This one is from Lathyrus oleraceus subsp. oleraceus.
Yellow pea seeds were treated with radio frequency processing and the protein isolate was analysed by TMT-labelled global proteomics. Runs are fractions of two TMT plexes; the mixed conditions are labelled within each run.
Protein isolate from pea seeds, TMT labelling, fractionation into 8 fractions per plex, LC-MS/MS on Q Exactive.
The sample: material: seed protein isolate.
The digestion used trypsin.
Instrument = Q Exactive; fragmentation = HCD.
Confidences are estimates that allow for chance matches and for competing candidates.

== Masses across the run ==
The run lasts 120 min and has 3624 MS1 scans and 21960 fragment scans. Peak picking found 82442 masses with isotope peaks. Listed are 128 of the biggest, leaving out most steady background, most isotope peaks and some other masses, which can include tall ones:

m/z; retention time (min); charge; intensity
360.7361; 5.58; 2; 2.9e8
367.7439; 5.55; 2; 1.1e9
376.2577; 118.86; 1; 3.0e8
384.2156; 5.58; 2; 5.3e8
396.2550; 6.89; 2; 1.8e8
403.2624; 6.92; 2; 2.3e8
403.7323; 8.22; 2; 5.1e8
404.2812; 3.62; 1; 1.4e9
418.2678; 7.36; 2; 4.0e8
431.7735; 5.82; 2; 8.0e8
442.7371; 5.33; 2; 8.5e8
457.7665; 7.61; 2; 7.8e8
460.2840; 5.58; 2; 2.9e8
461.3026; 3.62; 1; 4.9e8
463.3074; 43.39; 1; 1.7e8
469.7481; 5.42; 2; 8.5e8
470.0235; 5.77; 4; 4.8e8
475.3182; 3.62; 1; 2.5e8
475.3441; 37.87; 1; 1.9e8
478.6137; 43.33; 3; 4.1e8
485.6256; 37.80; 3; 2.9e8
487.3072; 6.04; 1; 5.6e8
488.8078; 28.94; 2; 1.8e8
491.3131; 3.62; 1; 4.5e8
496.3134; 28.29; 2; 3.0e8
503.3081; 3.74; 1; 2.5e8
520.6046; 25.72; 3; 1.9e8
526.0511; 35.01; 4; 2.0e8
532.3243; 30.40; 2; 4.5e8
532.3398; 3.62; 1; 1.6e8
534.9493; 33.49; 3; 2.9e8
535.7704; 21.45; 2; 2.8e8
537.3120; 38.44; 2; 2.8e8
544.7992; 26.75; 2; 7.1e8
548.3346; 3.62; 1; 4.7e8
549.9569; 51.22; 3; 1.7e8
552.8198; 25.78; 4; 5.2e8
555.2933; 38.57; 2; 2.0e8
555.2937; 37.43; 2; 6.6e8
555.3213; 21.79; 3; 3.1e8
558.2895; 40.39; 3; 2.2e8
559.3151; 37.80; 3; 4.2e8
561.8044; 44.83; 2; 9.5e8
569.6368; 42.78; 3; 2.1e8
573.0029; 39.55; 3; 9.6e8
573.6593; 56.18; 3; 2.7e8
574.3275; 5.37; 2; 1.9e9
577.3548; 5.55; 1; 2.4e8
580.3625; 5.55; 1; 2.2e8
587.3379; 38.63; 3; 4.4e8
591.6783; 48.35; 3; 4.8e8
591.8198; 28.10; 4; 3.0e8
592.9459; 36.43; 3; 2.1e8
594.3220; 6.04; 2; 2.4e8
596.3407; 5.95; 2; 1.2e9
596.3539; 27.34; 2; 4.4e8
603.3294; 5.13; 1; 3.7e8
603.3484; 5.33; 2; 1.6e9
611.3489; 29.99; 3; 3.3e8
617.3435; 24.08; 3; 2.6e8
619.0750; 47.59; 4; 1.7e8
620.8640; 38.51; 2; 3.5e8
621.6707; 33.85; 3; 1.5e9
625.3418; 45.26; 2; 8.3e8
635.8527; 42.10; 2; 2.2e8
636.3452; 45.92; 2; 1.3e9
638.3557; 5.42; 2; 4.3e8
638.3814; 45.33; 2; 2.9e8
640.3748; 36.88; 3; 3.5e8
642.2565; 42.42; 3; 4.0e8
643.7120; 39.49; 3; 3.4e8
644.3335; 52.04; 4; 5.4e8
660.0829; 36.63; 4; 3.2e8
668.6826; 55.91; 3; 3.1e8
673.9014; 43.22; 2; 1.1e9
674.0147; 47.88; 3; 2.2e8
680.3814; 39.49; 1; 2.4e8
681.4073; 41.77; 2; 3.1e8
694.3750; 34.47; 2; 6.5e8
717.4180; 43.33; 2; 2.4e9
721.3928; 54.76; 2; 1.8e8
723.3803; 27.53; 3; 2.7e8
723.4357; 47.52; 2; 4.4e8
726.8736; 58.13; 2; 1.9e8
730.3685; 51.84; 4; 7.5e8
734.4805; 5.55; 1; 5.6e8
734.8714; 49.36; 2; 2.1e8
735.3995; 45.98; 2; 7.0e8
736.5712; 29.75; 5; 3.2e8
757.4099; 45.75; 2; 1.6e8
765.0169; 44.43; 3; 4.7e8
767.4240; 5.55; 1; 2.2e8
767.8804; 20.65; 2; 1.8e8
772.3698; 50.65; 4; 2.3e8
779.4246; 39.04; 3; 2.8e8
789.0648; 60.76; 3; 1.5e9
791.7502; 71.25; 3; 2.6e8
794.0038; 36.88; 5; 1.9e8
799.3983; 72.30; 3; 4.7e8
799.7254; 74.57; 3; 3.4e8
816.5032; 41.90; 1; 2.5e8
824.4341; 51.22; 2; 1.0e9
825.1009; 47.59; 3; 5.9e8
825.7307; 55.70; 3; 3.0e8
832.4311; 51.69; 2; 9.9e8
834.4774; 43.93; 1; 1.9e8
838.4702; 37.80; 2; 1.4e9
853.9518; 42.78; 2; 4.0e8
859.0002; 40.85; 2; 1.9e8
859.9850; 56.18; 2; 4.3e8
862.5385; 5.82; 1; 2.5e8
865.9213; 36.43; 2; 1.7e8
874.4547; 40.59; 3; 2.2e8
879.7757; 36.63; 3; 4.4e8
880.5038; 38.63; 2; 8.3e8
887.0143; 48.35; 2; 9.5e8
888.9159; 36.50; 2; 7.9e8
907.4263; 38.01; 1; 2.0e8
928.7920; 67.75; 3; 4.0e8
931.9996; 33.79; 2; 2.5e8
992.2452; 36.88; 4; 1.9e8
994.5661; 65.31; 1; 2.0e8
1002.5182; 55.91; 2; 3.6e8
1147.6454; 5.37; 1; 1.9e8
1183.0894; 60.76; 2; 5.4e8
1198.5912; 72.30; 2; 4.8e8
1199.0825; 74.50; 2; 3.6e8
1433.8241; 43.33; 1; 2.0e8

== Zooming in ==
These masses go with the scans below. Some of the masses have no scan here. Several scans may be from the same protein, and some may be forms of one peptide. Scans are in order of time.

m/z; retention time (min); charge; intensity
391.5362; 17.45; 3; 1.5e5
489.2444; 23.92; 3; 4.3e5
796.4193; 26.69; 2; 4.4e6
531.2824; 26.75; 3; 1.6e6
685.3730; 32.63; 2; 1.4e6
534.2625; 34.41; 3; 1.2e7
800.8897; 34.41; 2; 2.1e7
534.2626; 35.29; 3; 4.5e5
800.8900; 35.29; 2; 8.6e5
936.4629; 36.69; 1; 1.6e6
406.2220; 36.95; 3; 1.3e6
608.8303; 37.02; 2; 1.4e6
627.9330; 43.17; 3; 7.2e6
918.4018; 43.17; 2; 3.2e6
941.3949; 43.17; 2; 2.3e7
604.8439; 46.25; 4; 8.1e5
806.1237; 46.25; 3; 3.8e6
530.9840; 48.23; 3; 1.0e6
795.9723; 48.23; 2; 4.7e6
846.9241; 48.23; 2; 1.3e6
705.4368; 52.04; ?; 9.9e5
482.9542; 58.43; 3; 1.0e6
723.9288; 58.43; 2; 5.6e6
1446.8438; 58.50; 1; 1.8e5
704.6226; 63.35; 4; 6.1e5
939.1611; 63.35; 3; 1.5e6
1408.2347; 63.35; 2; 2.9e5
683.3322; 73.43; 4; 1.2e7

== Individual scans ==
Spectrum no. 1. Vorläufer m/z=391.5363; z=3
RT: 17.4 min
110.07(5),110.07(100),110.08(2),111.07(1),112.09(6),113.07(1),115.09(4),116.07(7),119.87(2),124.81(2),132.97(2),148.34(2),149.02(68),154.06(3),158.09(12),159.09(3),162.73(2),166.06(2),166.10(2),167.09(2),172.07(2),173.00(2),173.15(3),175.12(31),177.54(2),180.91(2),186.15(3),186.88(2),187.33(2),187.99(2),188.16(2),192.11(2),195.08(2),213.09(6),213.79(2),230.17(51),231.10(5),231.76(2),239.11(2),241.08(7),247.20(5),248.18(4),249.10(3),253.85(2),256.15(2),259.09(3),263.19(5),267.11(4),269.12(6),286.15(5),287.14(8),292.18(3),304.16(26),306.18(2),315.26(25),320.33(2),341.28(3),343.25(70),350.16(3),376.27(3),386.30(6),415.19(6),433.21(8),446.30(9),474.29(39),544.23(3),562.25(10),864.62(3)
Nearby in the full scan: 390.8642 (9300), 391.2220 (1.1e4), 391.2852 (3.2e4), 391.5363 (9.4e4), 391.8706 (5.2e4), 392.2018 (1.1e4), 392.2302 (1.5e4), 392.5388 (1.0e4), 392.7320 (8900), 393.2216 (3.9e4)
Top hit: (tmt)-LMHEEER (0.99)
Source protein: Eukaryotic translation initiation factor 3 subunit B (KIW84_051174, A0A9D4WLU4)
Fragment matches:
110.07,imm. H
112.09,imm. R-NH3
158.09,y1-NH3
175.12,y1
230.17,tag ion
231.10,internal EE-CO
239.11,internal HE-CO
241.08,internal EE-H2O
249.10,internal HE-H2O
259.09,internal EE
267.11,internal HE
286.15,y2-H2O
287.14,y2-NH3
304.16,y2
306.18,b3²⁺
315.26,a1
343.25,b1
350.16,y5²⁺
415.19,y3-H2O
433.21,y3
446.30,a2
474.29,b2
544.23,y4-H2O
562.25,y4

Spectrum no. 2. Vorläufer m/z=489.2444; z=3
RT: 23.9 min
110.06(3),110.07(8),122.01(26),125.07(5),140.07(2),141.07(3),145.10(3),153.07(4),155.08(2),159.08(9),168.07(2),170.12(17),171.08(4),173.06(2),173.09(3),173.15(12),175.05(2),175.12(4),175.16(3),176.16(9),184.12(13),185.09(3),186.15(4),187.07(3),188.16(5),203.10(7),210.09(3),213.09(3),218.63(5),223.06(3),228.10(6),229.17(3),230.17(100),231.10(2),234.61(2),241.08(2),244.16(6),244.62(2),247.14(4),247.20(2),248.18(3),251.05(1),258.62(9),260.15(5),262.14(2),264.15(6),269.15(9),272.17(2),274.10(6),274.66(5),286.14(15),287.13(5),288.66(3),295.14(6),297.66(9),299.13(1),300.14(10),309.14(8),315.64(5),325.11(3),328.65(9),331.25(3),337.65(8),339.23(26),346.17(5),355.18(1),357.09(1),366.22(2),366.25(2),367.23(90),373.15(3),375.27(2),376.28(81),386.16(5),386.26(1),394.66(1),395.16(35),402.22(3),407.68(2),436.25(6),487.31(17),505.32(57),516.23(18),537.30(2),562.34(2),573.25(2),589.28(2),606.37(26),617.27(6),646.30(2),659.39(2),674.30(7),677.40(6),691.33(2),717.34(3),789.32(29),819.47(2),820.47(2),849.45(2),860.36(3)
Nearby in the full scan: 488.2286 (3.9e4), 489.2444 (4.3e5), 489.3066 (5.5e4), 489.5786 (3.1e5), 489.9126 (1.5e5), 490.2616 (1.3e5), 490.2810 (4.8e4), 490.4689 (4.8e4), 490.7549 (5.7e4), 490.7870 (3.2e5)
Top hit: [+229.1629]-HC[+45.9877]TGDATEK[+229.1629] (0.90)
Source protein: Uncharacterized protein (KIW84_040763, A0A9D5AKI1)
Fragment matches:
110.07,imm. H
141.07,internal TG-H2O
145.10,internal AT-CO
155.08,internal AT-H2O
159.08,internal TG
173.06,internal GD
173.09,internal AT
184.12,b1²⁺
187.07,internal DA
203.10,internal TE-CO
213.09,internal TE-H2O
223.06,internal C[+45.9877]T-CO
230.17,tag ion
231.10,internal TE
244.16,y2-H2O²⁺
251.05,internal C[+45.9877]T
258.62,b2²⁺
274.10,internal TGD
300.14,b3-H2O²⁺
309.14,b3²⁺
328.65,b4-H2O²⁺
337.65,b4²⁺
339.23,a1
367.23,b1
376.28,y1
386.16,b5-H2O²⁺
395.16,b5²⁺
487.31,y2-H2O
505.32,y2
516.23,b2
589.28,a3
606.37,y3
617.27,b3
646.30,a4
659.39,y4-H2O
674.30,b4
677.40,y4
789.32,b5
849.45,y6
860.36,b6

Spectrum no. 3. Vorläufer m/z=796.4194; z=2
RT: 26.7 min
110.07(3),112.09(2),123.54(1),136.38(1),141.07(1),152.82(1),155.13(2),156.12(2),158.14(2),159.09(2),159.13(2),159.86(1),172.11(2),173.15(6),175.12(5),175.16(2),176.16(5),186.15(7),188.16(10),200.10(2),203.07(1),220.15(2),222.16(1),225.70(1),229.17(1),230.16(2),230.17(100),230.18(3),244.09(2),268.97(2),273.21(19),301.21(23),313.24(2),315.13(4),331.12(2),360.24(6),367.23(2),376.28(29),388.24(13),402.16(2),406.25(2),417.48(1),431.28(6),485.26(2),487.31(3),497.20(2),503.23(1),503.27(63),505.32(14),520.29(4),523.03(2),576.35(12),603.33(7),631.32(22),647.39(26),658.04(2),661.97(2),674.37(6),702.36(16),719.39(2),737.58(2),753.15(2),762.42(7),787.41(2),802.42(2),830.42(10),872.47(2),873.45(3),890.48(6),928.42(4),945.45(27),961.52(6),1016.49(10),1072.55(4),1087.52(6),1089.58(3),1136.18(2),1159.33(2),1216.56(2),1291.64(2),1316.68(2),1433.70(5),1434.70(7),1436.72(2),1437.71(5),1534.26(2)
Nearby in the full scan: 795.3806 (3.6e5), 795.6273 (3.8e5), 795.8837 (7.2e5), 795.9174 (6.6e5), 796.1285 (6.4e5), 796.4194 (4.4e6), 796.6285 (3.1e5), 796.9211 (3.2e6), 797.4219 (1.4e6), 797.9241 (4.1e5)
Top hit: (tmt)-ASDQAQDAAEK(tmt) (0.99)
Source protein: Uncharacterized protein (KIW84_040763, A0A9D5AKI1)
Fragment matches:
172.11,internal QA-CO
200.10,internal QA
203.07,internal SD
230.17,tag ion
244.09,internal DQ
273.21,a1
301.21,b1
315.13,internal DQA
331.12,internal SDQ
360.24,a2
376.28,y1
388.24,b2
402.16,internal SDQA
485.26,b3-H2O
487.31,y2-H2O
503.27,b3
505.32,y2
576.35,y3
603.33,a4
631.32,b4
647.39,y4
674.37,a5
702.36,b5
762.42,y5
787.41,precursor-H2O²⁺
802.42,a6
830.42,b6
872.47,y6-H2O
873.45,y6-NH3
890.48,y6
928.42,b7-NH3
945.45,b7
961.52,y7
1016.49,b8
1072.55,y8-NH3
1087.52,b9
1089.58,y8
1216.56,b10
1291.64,y10

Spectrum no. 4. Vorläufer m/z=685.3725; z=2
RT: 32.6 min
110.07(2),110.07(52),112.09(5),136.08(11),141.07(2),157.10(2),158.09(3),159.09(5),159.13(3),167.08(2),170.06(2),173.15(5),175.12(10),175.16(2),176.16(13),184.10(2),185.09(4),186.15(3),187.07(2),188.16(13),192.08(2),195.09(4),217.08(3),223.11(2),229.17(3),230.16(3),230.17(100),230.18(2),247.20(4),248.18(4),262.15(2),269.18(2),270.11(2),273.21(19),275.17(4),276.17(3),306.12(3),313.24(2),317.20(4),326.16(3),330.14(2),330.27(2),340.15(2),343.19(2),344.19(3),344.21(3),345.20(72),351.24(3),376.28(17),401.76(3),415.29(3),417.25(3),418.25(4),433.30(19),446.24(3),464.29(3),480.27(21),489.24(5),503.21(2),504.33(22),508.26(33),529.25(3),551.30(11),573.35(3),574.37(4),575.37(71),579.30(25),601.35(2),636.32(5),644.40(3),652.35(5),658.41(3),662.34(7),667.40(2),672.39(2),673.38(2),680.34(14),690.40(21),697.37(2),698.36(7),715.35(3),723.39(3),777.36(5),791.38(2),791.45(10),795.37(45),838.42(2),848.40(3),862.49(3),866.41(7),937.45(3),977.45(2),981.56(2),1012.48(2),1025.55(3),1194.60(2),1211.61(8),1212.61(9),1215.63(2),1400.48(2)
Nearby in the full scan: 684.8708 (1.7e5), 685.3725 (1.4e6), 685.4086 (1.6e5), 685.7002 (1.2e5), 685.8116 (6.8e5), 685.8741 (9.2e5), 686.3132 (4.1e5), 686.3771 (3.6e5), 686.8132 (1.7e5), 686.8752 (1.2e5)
Top hit: (tmt)-DYATDAAGK(tmt) (0.99)
Source protein: Uncharacterized protein (KIW84_040763, A0A9D5AKI1)
Fragment matches:
136.08,imm. Y
187.07,internal DA
217.08,internal TD
230.17,tag ion
317.20,a1
345.20,b1
376.28,y1
415.29,y2-H2O
433.30,y2
480.27,a2
504.33,y3
508.26,b2
551.30,a3
575.37,y4
579.30,b3
652.35,a4
662.34,b4-H2O
672.39,y5-H2O
680.34,b4
690.40,y5
777.36,b5-H2O
791.45,y6
795.37,b5
838.42,a6
848.40,b6-H2O
862.49,y7
866.41,b6
937.45,b7
1025.55,y8

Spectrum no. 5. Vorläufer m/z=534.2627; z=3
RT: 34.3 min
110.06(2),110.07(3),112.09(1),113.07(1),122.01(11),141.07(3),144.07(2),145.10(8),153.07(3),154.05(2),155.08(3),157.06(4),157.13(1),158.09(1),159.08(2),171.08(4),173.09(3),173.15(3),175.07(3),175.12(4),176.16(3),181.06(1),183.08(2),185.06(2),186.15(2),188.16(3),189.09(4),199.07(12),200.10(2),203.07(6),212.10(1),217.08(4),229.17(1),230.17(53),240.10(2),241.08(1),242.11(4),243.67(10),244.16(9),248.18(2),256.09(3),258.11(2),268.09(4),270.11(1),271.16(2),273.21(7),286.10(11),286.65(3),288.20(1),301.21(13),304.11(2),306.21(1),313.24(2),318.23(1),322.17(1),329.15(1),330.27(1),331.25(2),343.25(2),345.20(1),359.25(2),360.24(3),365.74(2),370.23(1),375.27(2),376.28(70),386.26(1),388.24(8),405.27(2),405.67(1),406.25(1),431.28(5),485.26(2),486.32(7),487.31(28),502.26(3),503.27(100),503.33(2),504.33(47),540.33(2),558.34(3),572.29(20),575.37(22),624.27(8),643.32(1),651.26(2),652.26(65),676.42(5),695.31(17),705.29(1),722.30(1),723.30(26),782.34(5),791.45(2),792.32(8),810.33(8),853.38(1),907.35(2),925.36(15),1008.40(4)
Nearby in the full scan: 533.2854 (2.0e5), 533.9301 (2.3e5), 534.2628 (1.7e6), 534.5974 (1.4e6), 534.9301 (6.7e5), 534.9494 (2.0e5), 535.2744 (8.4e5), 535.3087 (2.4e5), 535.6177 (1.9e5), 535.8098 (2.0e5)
Top hit: [+229.1629]-ASDC[+45.9877]ASDTAQK[+229.1629] (0.90)
Source protein: Uncharacterized protein (KIW84_040763, A0A9D5AKI1)
Fragment matches:
141.07,internal AS-H2O
145.10,internal TA-CO
155.08,internal TA-H2O
159.08,internal AS
173.09,internal TA
175.07,internal SD-CO
185.06,internal SD-H2O
189.09,internal DT-CO
199.07,internal DT-H2O
200.10,internal AQ
203.07,internal SD
217.08,internal DT
230.17,tag ion
244.16,y2-NH3²⁺
273.21,a1
286.10,internal SDT-H2O
301.21,b1
304.11,internal SDT
359.25,y1-NH3
360.24,a2
370.23,b2-H2O
376.28,y1
388.24,b2
485.26,b3-H2O
486.32,y2-H2O
487.31,y2-NH3
503.27,b3
504.33,y2
558.34,y3-NH3
575.37,y3
624.27,a4
652.26,b4
676.42,y4
695.31,a5
705.29,b5-H2O
723.30,b5
782.34,a6
791.45,y5
792.32,b6-H2O
810.33,b6
907.35,b7-H2O
925.36,b7
1008.40,b8-H2O

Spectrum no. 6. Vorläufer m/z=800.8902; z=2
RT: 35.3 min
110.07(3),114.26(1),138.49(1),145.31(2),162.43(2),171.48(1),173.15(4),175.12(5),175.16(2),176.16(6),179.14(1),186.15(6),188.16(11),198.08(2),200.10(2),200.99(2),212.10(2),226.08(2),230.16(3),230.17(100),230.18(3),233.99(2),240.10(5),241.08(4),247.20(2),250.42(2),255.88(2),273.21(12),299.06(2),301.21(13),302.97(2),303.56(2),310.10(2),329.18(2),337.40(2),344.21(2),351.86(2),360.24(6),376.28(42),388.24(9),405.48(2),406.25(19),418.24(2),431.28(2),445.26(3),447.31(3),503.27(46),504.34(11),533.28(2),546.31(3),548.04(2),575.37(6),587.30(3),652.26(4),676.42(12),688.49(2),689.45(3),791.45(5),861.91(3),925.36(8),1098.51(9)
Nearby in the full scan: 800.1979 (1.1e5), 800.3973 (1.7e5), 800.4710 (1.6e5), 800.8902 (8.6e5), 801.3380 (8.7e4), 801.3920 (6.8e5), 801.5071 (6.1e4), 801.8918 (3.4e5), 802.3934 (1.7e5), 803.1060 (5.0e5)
The same neutral mass as scan 5, at another charge. The peaks in common include that scan's b3, b4, b7, y1, y2, y3, y4 and y5.
Top hit: [+229.1629]-ASDC[+45.9877]ASDTAQK[+229.1629] (0.90)
Source protein: Uncharacterized protein (KIW84_040763, A0A9D5AKI1)
Fragment matches:
200.10,internal AQ
230.17,tag ion
273.21,a1
301.21,b1
360.24,a2
376.28,y1
388.24,b2
503.27,b3
504.34,y2
575.37,y3
652.26,b4
676.42,y4
791.45,y5
925.36,b7
1098.51,y8

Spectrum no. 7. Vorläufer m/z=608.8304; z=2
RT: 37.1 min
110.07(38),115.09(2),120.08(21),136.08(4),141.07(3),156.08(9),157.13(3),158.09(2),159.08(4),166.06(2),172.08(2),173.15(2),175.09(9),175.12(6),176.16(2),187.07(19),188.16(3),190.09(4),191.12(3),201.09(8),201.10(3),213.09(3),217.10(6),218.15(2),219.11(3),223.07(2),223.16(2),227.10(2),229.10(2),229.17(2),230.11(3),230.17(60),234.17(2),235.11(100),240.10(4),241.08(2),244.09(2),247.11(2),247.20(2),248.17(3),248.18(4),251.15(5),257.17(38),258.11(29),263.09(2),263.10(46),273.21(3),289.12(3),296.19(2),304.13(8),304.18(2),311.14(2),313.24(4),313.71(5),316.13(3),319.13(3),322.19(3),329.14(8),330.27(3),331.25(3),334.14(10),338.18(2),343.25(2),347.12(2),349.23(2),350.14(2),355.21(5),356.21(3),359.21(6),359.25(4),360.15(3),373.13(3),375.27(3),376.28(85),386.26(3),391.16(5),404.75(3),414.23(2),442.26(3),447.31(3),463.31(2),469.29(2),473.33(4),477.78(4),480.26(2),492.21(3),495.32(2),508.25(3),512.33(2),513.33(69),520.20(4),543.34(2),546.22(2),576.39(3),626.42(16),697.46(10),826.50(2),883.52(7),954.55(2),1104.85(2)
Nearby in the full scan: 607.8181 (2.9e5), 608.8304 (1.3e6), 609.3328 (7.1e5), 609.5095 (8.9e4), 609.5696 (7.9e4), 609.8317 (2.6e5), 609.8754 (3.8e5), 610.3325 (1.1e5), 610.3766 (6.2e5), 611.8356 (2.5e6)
Top hit: DFAGEALHK(tmt) (0.99)
Source protein: Uncharacterized protein (KIW84_040763, A0A9D5AKI1)
Fragment matches:
110.07,imm. H
120.08,imm. F
159.08,internal GE-CO
187.07,internal GE
191.12,internal FA-CO
201.09,internal EA
219.11,internal FA
223.16,internal LH-CO
230.17,tag ion
235.11,a2
240.10,internal AGE-H2O
251.15,internal LH
258.11,internal AGE
263.10,b2
316.13,b3-H2O
322.19,internal ALH
329.14,internal AGEA
334.14,b3
349.23,y4²⁺
359.25,y1-NH3
376.28,y1
391.16,b4
404.75,y5-H2O²⁺
442.26,y6²⁺
477.78,y7²⁺
492.21,a5
495.32,y2-H2O
513.33,y2
520.20,b5
626.42,y3
697.46,y4
826.50,y5
883.52,y6
954.55,y7

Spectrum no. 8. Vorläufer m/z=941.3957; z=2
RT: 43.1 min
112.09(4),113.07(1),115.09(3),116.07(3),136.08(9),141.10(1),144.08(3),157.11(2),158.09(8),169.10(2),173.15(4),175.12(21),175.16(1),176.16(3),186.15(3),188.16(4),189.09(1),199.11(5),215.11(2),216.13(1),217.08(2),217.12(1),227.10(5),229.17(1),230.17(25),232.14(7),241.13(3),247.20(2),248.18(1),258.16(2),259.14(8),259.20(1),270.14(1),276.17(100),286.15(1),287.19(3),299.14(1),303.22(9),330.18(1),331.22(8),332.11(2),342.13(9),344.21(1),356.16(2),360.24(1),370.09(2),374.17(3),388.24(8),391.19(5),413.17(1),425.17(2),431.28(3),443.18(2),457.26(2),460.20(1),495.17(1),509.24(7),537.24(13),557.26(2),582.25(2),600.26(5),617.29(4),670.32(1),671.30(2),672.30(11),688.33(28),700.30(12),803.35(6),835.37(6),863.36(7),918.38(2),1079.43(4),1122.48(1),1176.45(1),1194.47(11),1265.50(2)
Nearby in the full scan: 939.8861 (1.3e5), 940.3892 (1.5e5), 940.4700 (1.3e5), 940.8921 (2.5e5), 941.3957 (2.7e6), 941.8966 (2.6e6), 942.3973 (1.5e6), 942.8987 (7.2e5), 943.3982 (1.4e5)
Top hit: [+229.1629]-TGC[+45.9877]YYTDDAPEDTR (0.90)
Source protein: Uncharacterized protein (KIW84_040763, A0A9D5AKI1)
Fragment matches:
112.09,imm. R-NH3
136.08,imm. Y
141.10,internal AP-CO
157.11,y1-H2O
158.09,y1-NH3
169.10,internal AP
175.12,y1
189.09,internal TD-CO
199.11,internal PE-CO
217.08,internal TD
227.10,internal PE
230.17,tag ion
258.16,y2-H2O
259.14,y2-NH3
276.17,y2
303.22,a1
331.22,b1
332.11,internal TDD
342.13,internal PED
360.24,a2
370.09,internal GC[+45.9877]Y
374.17,y3-NH3
388.24,b2
391.19,y3
413.17,internal DAPE
443.18,internal PEDT
495.17,internal YTDD
509.24,a3
537.24,b3
600.26,y5-NH3
617.29,y5
670.32,y6-H2O
671.30,y6-NH3
672.30,a4
688.33,y6
700.30,b4
803.35,y7
835.37,a5
863.36,b5
918.38,y8
1079.43,b7
1176.45,b8-H2O
1194.47,b8
1265.50,b9

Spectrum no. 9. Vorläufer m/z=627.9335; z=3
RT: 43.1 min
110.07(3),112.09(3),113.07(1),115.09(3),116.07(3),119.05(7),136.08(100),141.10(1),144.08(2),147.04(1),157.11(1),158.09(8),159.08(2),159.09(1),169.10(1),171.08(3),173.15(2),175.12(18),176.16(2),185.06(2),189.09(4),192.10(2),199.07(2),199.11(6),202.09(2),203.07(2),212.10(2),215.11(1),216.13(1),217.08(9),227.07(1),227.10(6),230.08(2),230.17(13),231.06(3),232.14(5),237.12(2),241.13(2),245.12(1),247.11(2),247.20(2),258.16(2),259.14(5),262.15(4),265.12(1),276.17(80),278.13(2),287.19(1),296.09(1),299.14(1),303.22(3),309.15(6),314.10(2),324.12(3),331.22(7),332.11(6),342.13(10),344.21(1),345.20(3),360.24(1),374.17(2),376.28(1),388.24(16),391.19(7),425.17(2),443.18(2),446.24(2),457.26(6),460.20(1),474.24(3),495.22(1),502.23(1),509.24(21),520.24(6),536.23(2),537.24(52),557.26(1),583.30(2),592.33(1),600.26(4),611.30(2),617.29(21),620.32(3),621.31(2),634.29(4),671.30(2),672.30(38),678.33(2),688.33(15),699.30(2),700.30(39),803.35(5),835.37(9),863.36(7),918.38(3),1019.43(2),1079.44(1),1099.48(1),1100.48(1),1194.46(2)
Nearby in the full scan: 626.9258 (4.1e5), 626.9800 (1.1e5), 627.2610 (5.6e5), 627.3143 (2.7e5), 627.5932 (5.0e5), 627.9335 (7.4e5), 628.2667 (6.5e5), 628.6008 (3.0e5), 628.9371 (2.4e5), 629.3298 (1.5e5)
Same neutral mass as scan 8, in a different charge state and at about the same time. Recurring here: scan 8's b8, y1, y2, y3, y5, y6, y7 and y8.
Top hit: [+229.1629]-TGC[+45.9877]YYTDDAPEDTR (0.90)
Source protein: Uncharacterized protein (KIW84_040763, A0A9D5AKI1)
Fragment matches:
112.09,imm. R-NH3
136.08,imm. Y
141.10,internal AP-CO
157.11,y1-H2O
158.09,y1-NH3
169.10,internal AP
175.12,y1
189.09,internal TD-CO
199.07,internal TD-H2O
199.11,internal PE-CO
203.07,internal DD-CO
217.08,internal TD
227.10,internal PE
230.17,tag ion
231.06,internal DD
237.12,internal YT-CO
247.11,internal YT-H2O
258.16,y2-H2O
259.14,y2-NH3
265.12,internal YT
276.17,y2
303.22,a1
309.15,y5²⁺
314.10,internal TDD-H2O
331.22,b1
332.11,internal TDD
342.13,internal PED
360.24,a2
374.17,y3-NH3
388.24,b2
391.19,y3
443.18,internal PEDT
502.23,y4-H2O
509.24,a3
520.24,y4
537.24,b3
600.26,y5-NH3
617.29,y5
671.30,y6-NH3
672.30,a4
688.33,y6
700.30,b4
803.35,y7
835.37,a5
863.36,b5
918.38,y8
1019.43,y9
1079.44,b7
1194.46,b8

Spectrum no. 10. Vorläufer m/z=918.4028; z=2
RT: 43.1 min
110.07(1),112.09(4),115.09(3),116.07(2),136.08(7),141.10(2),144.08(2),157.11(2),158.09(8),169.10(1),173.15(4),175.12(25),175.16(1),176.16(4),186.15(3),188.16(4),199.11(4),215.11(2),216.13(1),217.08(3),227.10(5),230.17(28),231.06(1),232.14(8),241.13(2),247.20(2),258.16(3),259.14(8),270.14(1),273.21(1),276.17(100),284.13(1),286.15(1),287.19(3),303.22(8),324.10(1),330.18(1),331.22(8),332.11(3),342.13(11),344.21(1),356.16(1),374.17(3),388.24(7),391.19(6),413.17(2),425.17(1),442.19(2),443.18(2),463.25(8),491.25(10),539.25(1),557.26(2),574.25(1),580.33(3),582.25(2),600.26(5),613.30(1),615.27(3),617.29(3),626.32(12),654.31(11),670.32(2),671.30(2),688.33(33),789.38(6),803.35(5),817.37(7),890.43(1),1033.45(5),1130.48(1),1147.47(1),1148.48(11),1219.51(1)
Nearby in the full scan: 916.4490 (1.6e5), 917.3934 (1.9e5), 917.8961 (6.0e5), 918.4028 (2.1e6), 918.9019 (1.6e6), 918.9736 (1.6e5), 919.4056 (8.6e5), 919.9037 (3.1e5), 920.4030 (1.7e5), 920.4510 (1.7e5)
Relative to scan 8, this peptide measures about 45.99 Da lighter. Recurring here: that scan's b1, b2, y1, y2, y3, y5, y6 and y7. Moved by the same mass: that scan's b3 to 491.25, b4 to 654.31, b5 to 817.37, b7 to 1033.45, b8 to 1148.48.
Top hit: [+229.1629]-TGCYYTDDAPEDTR (0.90)
Source protein: Uncharacterized protein (KIW84_040763, A0A9D5AKI1)
Fragment matches:
112.09,imm. R-NH3
136.08,imm. Y
141.10,internal AP-CO
157.11,y1-H2O
158.09,y1-NH3
169.10,internal AP
175.12,y1
199.11,internal PE-CO
217.08,internal TD
227.10,internal PE
230.17,tag ion
231.06,internal DD
258.16,y2-H2O
259.14,y2-NH3
276.17,y2
303.22,a1
324.10,internal GCY
331.22,b1
332.11,internal TDD
342.13,internal PED
374.17,y3-NH3
388.24,b2
391.19,y3
413.17,internal DAPE
443.18,internal PEDT
463.25,a3
491.25,b3
600.26,y5-NH3
617.29,y5
626.32,a4
654.31,b4
670.32,y6-H2O
671.30,y6-NH3
688.33,y6
789.38,a5
803.35,y7
817.37,b5
1033.45,b7
1148.48,b8
1219.51,b9

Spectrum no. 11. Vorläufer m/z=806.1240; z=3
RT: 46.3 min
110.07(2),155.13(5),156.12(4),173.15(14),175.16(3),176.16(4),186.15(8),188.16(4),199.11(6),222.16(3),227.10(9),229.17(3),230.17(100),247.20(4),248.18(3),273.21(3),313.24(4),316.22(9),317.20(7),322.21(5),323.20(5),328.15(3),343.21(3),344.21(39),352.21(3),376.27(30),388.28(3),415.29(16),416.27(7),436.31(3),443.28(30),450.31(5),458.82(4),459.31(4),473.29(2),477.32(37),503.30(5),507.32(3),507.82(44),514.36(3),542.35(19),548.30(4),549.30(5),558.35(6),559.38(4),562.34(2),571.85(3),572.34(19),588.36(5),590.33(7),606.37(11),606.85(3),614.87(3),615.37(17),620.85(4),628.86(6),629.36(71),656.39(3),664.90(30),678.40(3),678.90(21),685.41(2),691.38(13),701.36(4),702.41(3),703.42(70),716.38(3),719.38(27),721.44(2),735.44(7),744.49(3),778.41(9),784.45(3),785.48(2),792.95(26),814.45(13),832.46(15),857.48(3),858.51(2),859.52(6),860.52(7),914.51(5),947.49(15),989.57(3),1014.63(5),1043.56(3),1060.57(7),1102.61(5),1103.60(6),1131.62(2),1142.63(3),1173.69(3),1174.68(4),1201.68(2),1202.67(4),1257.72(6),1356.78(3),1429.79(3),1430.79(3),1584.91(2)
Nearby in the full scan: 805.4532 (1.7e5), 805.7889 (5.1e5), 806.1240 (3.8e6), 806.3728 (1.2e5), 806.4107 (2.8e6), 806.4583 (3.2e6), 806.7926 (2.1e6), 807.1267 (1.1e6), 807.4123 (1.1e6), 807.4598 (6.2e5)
Top hit: (tmt)-NVVK(tmt)DENVIDEPETK(tmt) (0.99)
Source protein: Uncharacterized protein (KIW84_020075, A0A9D4Y415)
Fragment matches:
199.11,internal EP-CO
227.10,internal EP
230.17,tag ion
316.22,a1
328.15,internal PET
343.21,y4-H2O²⁺
344.21,b1
352.21,y4²⁺
376.27,y1
415.29,a2
443.28,b2
450.31,b4²⁺
459.31,y2-H2O
473.29,internal K(tmt)D
477.32,y2
507.82,b5²⁺
514.36,a3
542.35,b3
572.34,b6²⁺
588.36,y3-H2O
606.37,y3
620.85,b7-NH3²⁺
629.36,b7²⁺
678.90,b8²⁺
685.41,y4-H2O
703.42,y4
716.38,internal K(tmt)DEN
735.44,b9²⁺
784.45,b10-NH3²⁺
792.95,b10²⁺
814.45,y5-H2O
832.46,y5
857.48,b11²⁺
947.49,y6
1014.63,b5
1060.57,y7
1257.72,b7
1356.78,b8

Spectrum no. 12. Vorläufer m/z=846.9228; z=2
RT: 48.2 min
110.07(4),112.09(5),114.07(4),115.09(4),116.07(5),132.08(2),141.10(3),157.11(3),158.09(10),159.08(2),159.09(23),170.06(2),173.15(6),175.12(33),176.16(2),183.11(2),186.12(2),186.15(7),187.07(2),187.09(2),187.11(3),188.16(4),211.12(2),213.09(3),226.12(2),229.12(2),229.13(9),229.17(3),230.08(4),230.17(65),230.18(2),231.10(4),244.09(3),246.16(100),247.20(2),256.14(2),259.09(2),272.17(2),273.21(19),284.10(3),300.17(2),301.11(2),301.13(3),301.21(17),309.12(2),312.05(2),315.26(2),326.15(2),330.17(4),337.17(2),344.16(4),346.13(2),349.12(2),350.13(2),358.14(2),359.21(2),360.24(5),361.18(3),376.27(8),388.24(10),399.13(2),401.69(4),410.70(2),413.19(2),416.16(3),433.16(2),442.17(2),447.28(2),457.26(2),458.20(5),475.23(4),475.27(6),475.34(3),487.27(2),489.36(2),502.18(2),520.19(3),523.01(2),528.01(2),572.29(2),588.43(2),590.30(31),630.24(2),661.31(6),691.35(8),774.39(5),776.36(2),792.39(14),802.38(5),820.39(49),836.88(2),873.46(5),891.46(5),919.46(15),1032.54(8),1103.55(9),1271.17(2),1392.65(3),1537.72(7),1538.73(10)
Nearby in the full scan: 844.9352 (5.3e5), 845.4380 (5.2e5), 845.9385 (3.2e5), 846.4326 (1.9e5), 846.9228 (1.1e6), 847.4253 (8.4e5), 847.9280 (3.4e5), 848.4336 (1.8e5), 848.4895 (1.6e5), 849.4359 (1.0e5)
Top hit: (tmt)-ASSDTEVLWNDAR (0.99)
Source protein: Eukaryotic translation initiation factor 3 subunit B (KIW84_051174, A0A9D4WLU4)
Fragment matches:
112.09,imm. R-NH3
157.11,y1-H2O
158.09,y1-NH3
159.08,internal DA-CO
159.09,imm. W
175.12,y1
187.07,internal DA
213.09,internal TE-H2O
229.12,internal EV
229.13,y2-NH3
230.08,internal ND
230.17,tag ion
231.10,internal TE
246.16,y2
272.17,internal LW-CO
273.21,a1
300.17,internal LW
301.11,internal NDA
301.13,internal WN
301.21,b1
330.17,internal TEV
344.16,y3-NH3
346.13,internal DTE
360.24,a2
361.18,y3
388.24,b2
416.16,internal WND
433.16,internal SDTE
447.28,a3
457.26,b3-H2O
458.20,y4-NH3
475.23,y4
475.27,b3
572.29,b4-H2O
590.30,b4
661.31,y5
691.35,b5
774.39,y6
792.39,a6
802.38,b6-H2O
820.39,b6
873.46,y7
891.46,a7
919.46,b7
1032.54,b8
1103.55,y9
1392.65,y12

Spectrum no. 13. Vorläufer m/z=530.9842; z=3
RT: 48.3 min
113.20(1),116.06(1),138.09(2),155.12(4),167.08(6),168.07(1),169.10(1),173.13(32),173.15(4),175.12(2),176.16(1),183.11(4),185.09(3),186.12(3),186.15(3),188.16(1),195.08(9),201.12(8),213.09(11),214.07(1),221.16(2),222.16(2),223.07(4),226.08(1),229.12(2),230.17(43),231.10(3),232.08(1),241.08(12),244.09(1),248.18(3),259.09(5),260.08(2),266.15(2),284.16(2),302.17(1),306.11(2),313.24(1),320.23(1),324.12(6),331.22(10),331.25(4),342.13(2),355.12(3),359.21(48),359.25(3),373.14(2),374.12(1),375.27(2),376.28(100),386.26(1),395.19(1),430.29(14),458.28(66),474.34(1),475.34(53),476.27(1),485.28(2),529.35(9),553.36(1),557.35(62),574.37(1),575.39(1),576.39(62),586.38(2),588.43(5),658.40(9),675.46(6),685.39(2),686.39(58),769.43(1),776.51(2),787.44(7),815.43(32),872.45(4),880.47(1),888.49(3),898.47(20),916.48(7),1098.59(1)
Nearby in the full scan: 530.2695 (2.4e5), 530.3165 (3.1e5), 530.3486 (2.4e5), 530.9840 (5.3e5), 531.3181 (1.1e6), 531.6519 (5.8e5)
Top hit: (tmt)-EVVEETVTVK(tmt) (0.99)
Source protein: Uncharacterized protein (KIW84_020075, A0A9D4Y415)
Fragment matches:
173.13,internal TV-CO
183.11,internal TV-H2O
201.12,internal TV
213.09,internal ET-H2O
229.12,internal VE
230.17,tag ion
231.10,internal ET
241.08,internal EE-H2O
259.09,internal EE
284.16,internal TVT-H2O
302.17,internal TVT
331.22,a1
359.21,b1
359.25,y1-NH3
376.28,y1
430.29,a2
458.28,b2
475.34,y2
529.35,a3
557.35,b3
576.39,y3
658.40,a4
675.46,y4
686.39,b4
776.51,y5
787.44,a5
815.43,b5
888.49,a6
898.47,b6-H2O
916.48,b6
1098.59,b8-H2O

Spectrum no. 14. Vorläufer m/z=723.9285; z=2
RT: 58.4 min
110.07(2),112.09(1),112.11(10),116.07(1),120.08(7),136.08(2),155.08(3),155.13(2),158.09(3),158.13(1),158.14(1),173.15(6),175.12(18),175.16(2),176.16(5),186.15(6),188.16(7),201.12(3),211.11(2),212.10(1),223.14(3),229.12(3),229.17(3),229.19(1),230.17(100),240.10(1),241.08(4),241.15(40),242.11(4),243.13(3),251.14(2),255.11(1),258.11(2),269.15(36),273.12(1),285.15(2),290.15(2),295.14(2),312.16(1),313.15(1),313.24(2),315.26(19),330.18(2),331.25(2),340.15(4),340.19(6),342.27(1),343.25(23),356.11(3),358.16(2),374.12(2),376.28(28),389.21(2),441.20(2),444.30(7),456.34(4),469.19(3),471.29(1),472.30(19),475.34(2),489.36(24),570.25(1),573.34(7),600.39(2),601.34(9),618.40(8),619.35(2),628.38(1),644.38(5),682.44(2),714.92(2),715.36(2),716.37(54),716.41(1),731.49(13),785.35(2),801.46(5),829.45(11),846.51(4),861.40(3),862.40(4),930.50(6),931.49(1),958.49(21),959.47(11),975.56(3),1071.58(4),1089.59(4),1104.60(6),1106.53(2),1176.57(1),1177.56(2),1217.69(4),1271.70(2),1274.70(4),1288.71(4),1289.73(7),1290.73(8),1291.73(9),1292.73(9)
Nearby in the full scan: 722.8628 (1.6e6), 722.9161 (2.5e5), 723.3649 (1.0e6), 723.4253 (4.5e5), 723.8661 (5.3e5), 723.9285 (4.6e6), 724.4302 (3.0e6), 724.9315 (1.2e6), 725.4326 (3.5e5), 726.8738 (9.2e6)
Top hit: (tmt)-LEEDLELK(tmt) (0.99)
Source protein: ATP synthase 24 kDa subunit, mitochondrial (KIW84_071369, A0A9D4VI41)
Fragment matches:
230.17,tag ion
315.26,a1
340.15,internal EDL-H2O
343.25,b1
356.11,internal EED-H2O
358.16,internal EDL
374.12,internal EED
376.28,y1
444.30,a2
472.30,b2
489.36,y2
573.34,a3
600.39,y3-H2O
601.34,b3
618.40,y3
714.92,precursor-H2O²⁺
716.37,b4
731.49,y4
801.46,a5
829.45,b5
846.51,y5
930.50,a6
958.49,b6
975.56,y6
1071.58,b7
1104.60,y7

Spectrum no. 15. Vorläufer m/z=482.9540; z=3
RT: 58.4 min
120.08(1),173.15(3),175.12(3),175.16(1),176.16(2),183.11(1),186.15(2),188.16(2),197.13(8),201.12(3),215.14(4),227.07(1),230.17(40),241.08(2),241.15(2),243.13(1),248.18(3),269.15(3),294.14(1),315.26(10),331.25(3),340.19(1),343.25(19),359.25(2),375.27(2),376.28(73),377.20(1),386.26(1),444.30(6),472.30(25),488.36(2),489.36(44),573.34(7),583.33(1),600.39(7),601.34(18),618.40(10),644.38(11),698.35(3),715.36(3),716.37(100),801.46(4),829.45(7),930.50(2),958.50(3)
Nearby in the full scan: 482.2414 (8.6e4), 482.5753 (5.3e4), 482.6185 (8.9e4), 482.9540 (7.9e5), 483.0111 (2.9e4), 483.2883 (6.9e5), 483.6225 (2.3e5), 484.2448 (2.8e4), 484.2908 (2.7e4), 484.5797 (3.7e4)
The same neutral mass as scan 14, in a different charge state and at about the same time. The peaks in common include scan 14's b2, b3, b4, b5, b6, y1, y2 and y3.
Top hit: (tmt)-LEEDLELK(tmt) (0.99)
Source protein: ATP synthase 24 kDa subunit, mitochondrial (KIW84_071369, A0A9D4VI41)
Fragment matches:
215.14,internal LE-CO
230.17,tag ion
243.13,internal LE
315.26,a1
343.25,b1
359.25,y1-NH3
376.28,y1
444.30,a2
472.30,b2
489.36,y2
573.34,a3
583.33,b3-H2O
600.39,y3-H2O
601.34,b3
618.40,y3
698.35,b4-H2O
716.37,b4
801.46,a5
829.45,b5
930.50,a6
958.50,b6

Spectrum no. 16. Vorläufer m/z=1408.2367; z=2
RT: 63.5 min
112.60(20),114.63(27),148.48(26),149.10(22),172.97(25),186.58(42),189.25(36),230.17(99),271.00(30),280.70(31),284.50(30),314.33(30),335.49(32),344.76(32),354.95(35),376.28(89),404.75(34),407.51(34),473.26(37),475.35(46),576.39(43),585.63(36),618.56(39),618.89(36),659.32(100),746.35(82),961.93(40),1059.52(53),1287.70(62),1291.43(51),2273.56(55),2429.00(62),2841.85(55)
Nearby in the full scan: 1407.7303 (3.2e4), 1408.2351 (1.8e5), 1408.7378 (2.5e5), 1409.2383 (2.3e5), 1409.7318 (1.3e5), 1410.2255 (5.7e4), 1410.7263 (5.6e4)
Top hit: (tmt)-ENADSVVDVIQEPPTAESETVK(tmt) (0.90)
Source protein: Uncharacterized protein (KIW84_020075, A0A9D4Y415)
Fragment matches:
230.17,tag ion
376.28,y1
473.26,b2
475.35,y2
576.39,y3
659.32,b4
746.35,b5
1059.52,b8
1287.70,y10

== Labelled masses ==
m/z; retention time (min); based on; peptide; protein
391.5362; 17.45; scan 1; (tmt)-LMHEEER; Eukaryotic translation initiation factor 3 subunit B (A0A9D4WLU4)
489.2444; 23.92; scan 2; [+229.1629]-HC[+45.9877]TGDATEK[+229.1629]; Uncharacterized protein (A0A9D5AKI1)
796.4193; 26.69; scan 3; (tmt)-ASDQAQDAAEK(tmt); Uncharacterized protein (A0A9D5AKI1)
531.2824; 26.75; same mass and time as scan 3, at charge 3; (tmt)-ASDQAQDAAEK(tmt); Uncharacterized protein (A0A9D5AKI1)
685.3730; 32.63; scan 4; (tmt)-DYATDAAGK(tmt); Uncharacterized protein (A0A9D5AKI1)
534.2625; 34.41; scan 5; [+229.1629]-ASDC[+45.9877]ASDTAQK[+229.1629]; Uncharacterized protein (A0A9D5AKI1)
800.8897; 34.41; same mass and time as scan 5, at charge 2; [+229.1629]-ASDC[+45.9877]ASDTAQK[+229.1629]; Uncharacterized protein (A0A9D5AKI1)
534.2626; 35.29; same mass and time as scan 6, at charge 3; [+229.1629]-ASDC[+45.9877]ASDTAQK[+229.1629]; Uncharacterized protein (A0A9D5AKI1)
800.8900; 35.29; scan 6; [+229.1629]-ASDC[+45.9877]ASDTAQK[+229.1629]; Uncharacterized protein (A0A9D5AKI1)
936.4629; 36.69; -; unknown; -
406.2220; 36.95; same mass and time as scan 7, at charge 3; DFAGEALHK(tmt); Uncharacterized protein (A0A9D5AKI1)
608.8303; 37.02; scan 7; DFAGEALHK(tmt); Uncharacterized protein (A0A9D5AKI1)
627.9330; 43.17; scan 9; [+229.1629]-TGC[+45.9877]YYTDDAPEDTR; Uncharacterized protein (A0A9D5AKI1)
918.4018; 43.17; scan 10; [+229.1629]-TGCYYTDDAPEDTR; Uncharacterized protein (A0A9D5AKI1)
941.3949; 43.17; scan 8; [+229.1629]-TGC[+45.9877]YYTDDAPEDTR; Uncharacterized protein (A0A9D5AKI1)
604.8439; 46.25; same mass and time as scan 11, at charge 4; (tmt)-NVVK(tmt)DENVIDEPETK(tmt); Uncharacterized protein (A0A9D4Y415)
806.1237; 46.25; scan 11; (tmt)-NVVK(tmt)DENVIDEPETK(tmt); Uncharacterized protein (A0A9D4Y415)
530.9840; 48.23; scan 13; (tmt)-EVVEETVTVK(tmt); Uncharacterized protein (A0A9D4Y415)
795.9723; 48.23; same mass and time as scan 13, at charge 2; (tmt)-EVVEETVTVK(tmt); Uncharacterized protein (A0A9D4Y415)
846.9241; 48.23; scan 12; (tmt)-ASSDTEVLWNDAR; Eukaryotic translation initiation factor 3 subunit B (A0A9D4WLU4)
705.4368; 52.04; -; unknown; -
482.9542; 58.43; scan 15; (tmt)-LEEDLELK(tmt); ATP synthase 24 kDa subunit, mitochondrial (A0A9D4VI41)
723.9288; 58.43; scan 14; (tmt)-LEEDLELK(tmt); ATP synthase 24 kDa subunit, mitochondrial (A0A9D4VI41)
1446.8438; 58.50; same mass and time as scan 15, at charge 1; (tmt)-LEEDLELK(tmt); ATP synthase 24 kDa subunit, mitochondrial (A0A9D4VI41)
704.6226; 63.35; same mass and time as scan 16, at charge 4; (tmt)-ENADSVVDVIQEPPTAESETVK(tmt); Uncharacterized protein (A0A9D4Y415)
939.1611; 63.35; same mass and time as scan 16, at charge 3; (tmt)-ENADSVVDVIQEPPTAESETVK(tmt); Uncharacterized protein (A0A9D4Y415)
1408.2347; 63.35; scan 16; (tmt)-ENADSVVDVIQEPPTAESETVK(tmt); Uncharacterized protein (A0A9D4Y415)
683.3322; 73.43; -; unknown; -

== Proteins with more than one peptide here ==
- Scans 1 and 12: 2 peptides of Eukaryotic translation initiation factor 3 subunit B (KIW84_051174, A0A9D4WLU4). These scans cover residues 189-201 and 670-676 of its 719 residues.
- Scans 2, 3, 4, 5, 6, 7, 8, 9 and 10: 6 peptides of Uncharacterized protein (KIW84_040763, A0A9D5AKI1). These scans cover residues 91-101, 120-130, 144-152 and 155-186 of its 460 residues.
- Scans 11, 13 and 16: 3 peptides of Uncharacterized protein (KIW84_020075, A0A9D4Y415). These scans cover residues 100-109 and 132-168 of its 211 residues.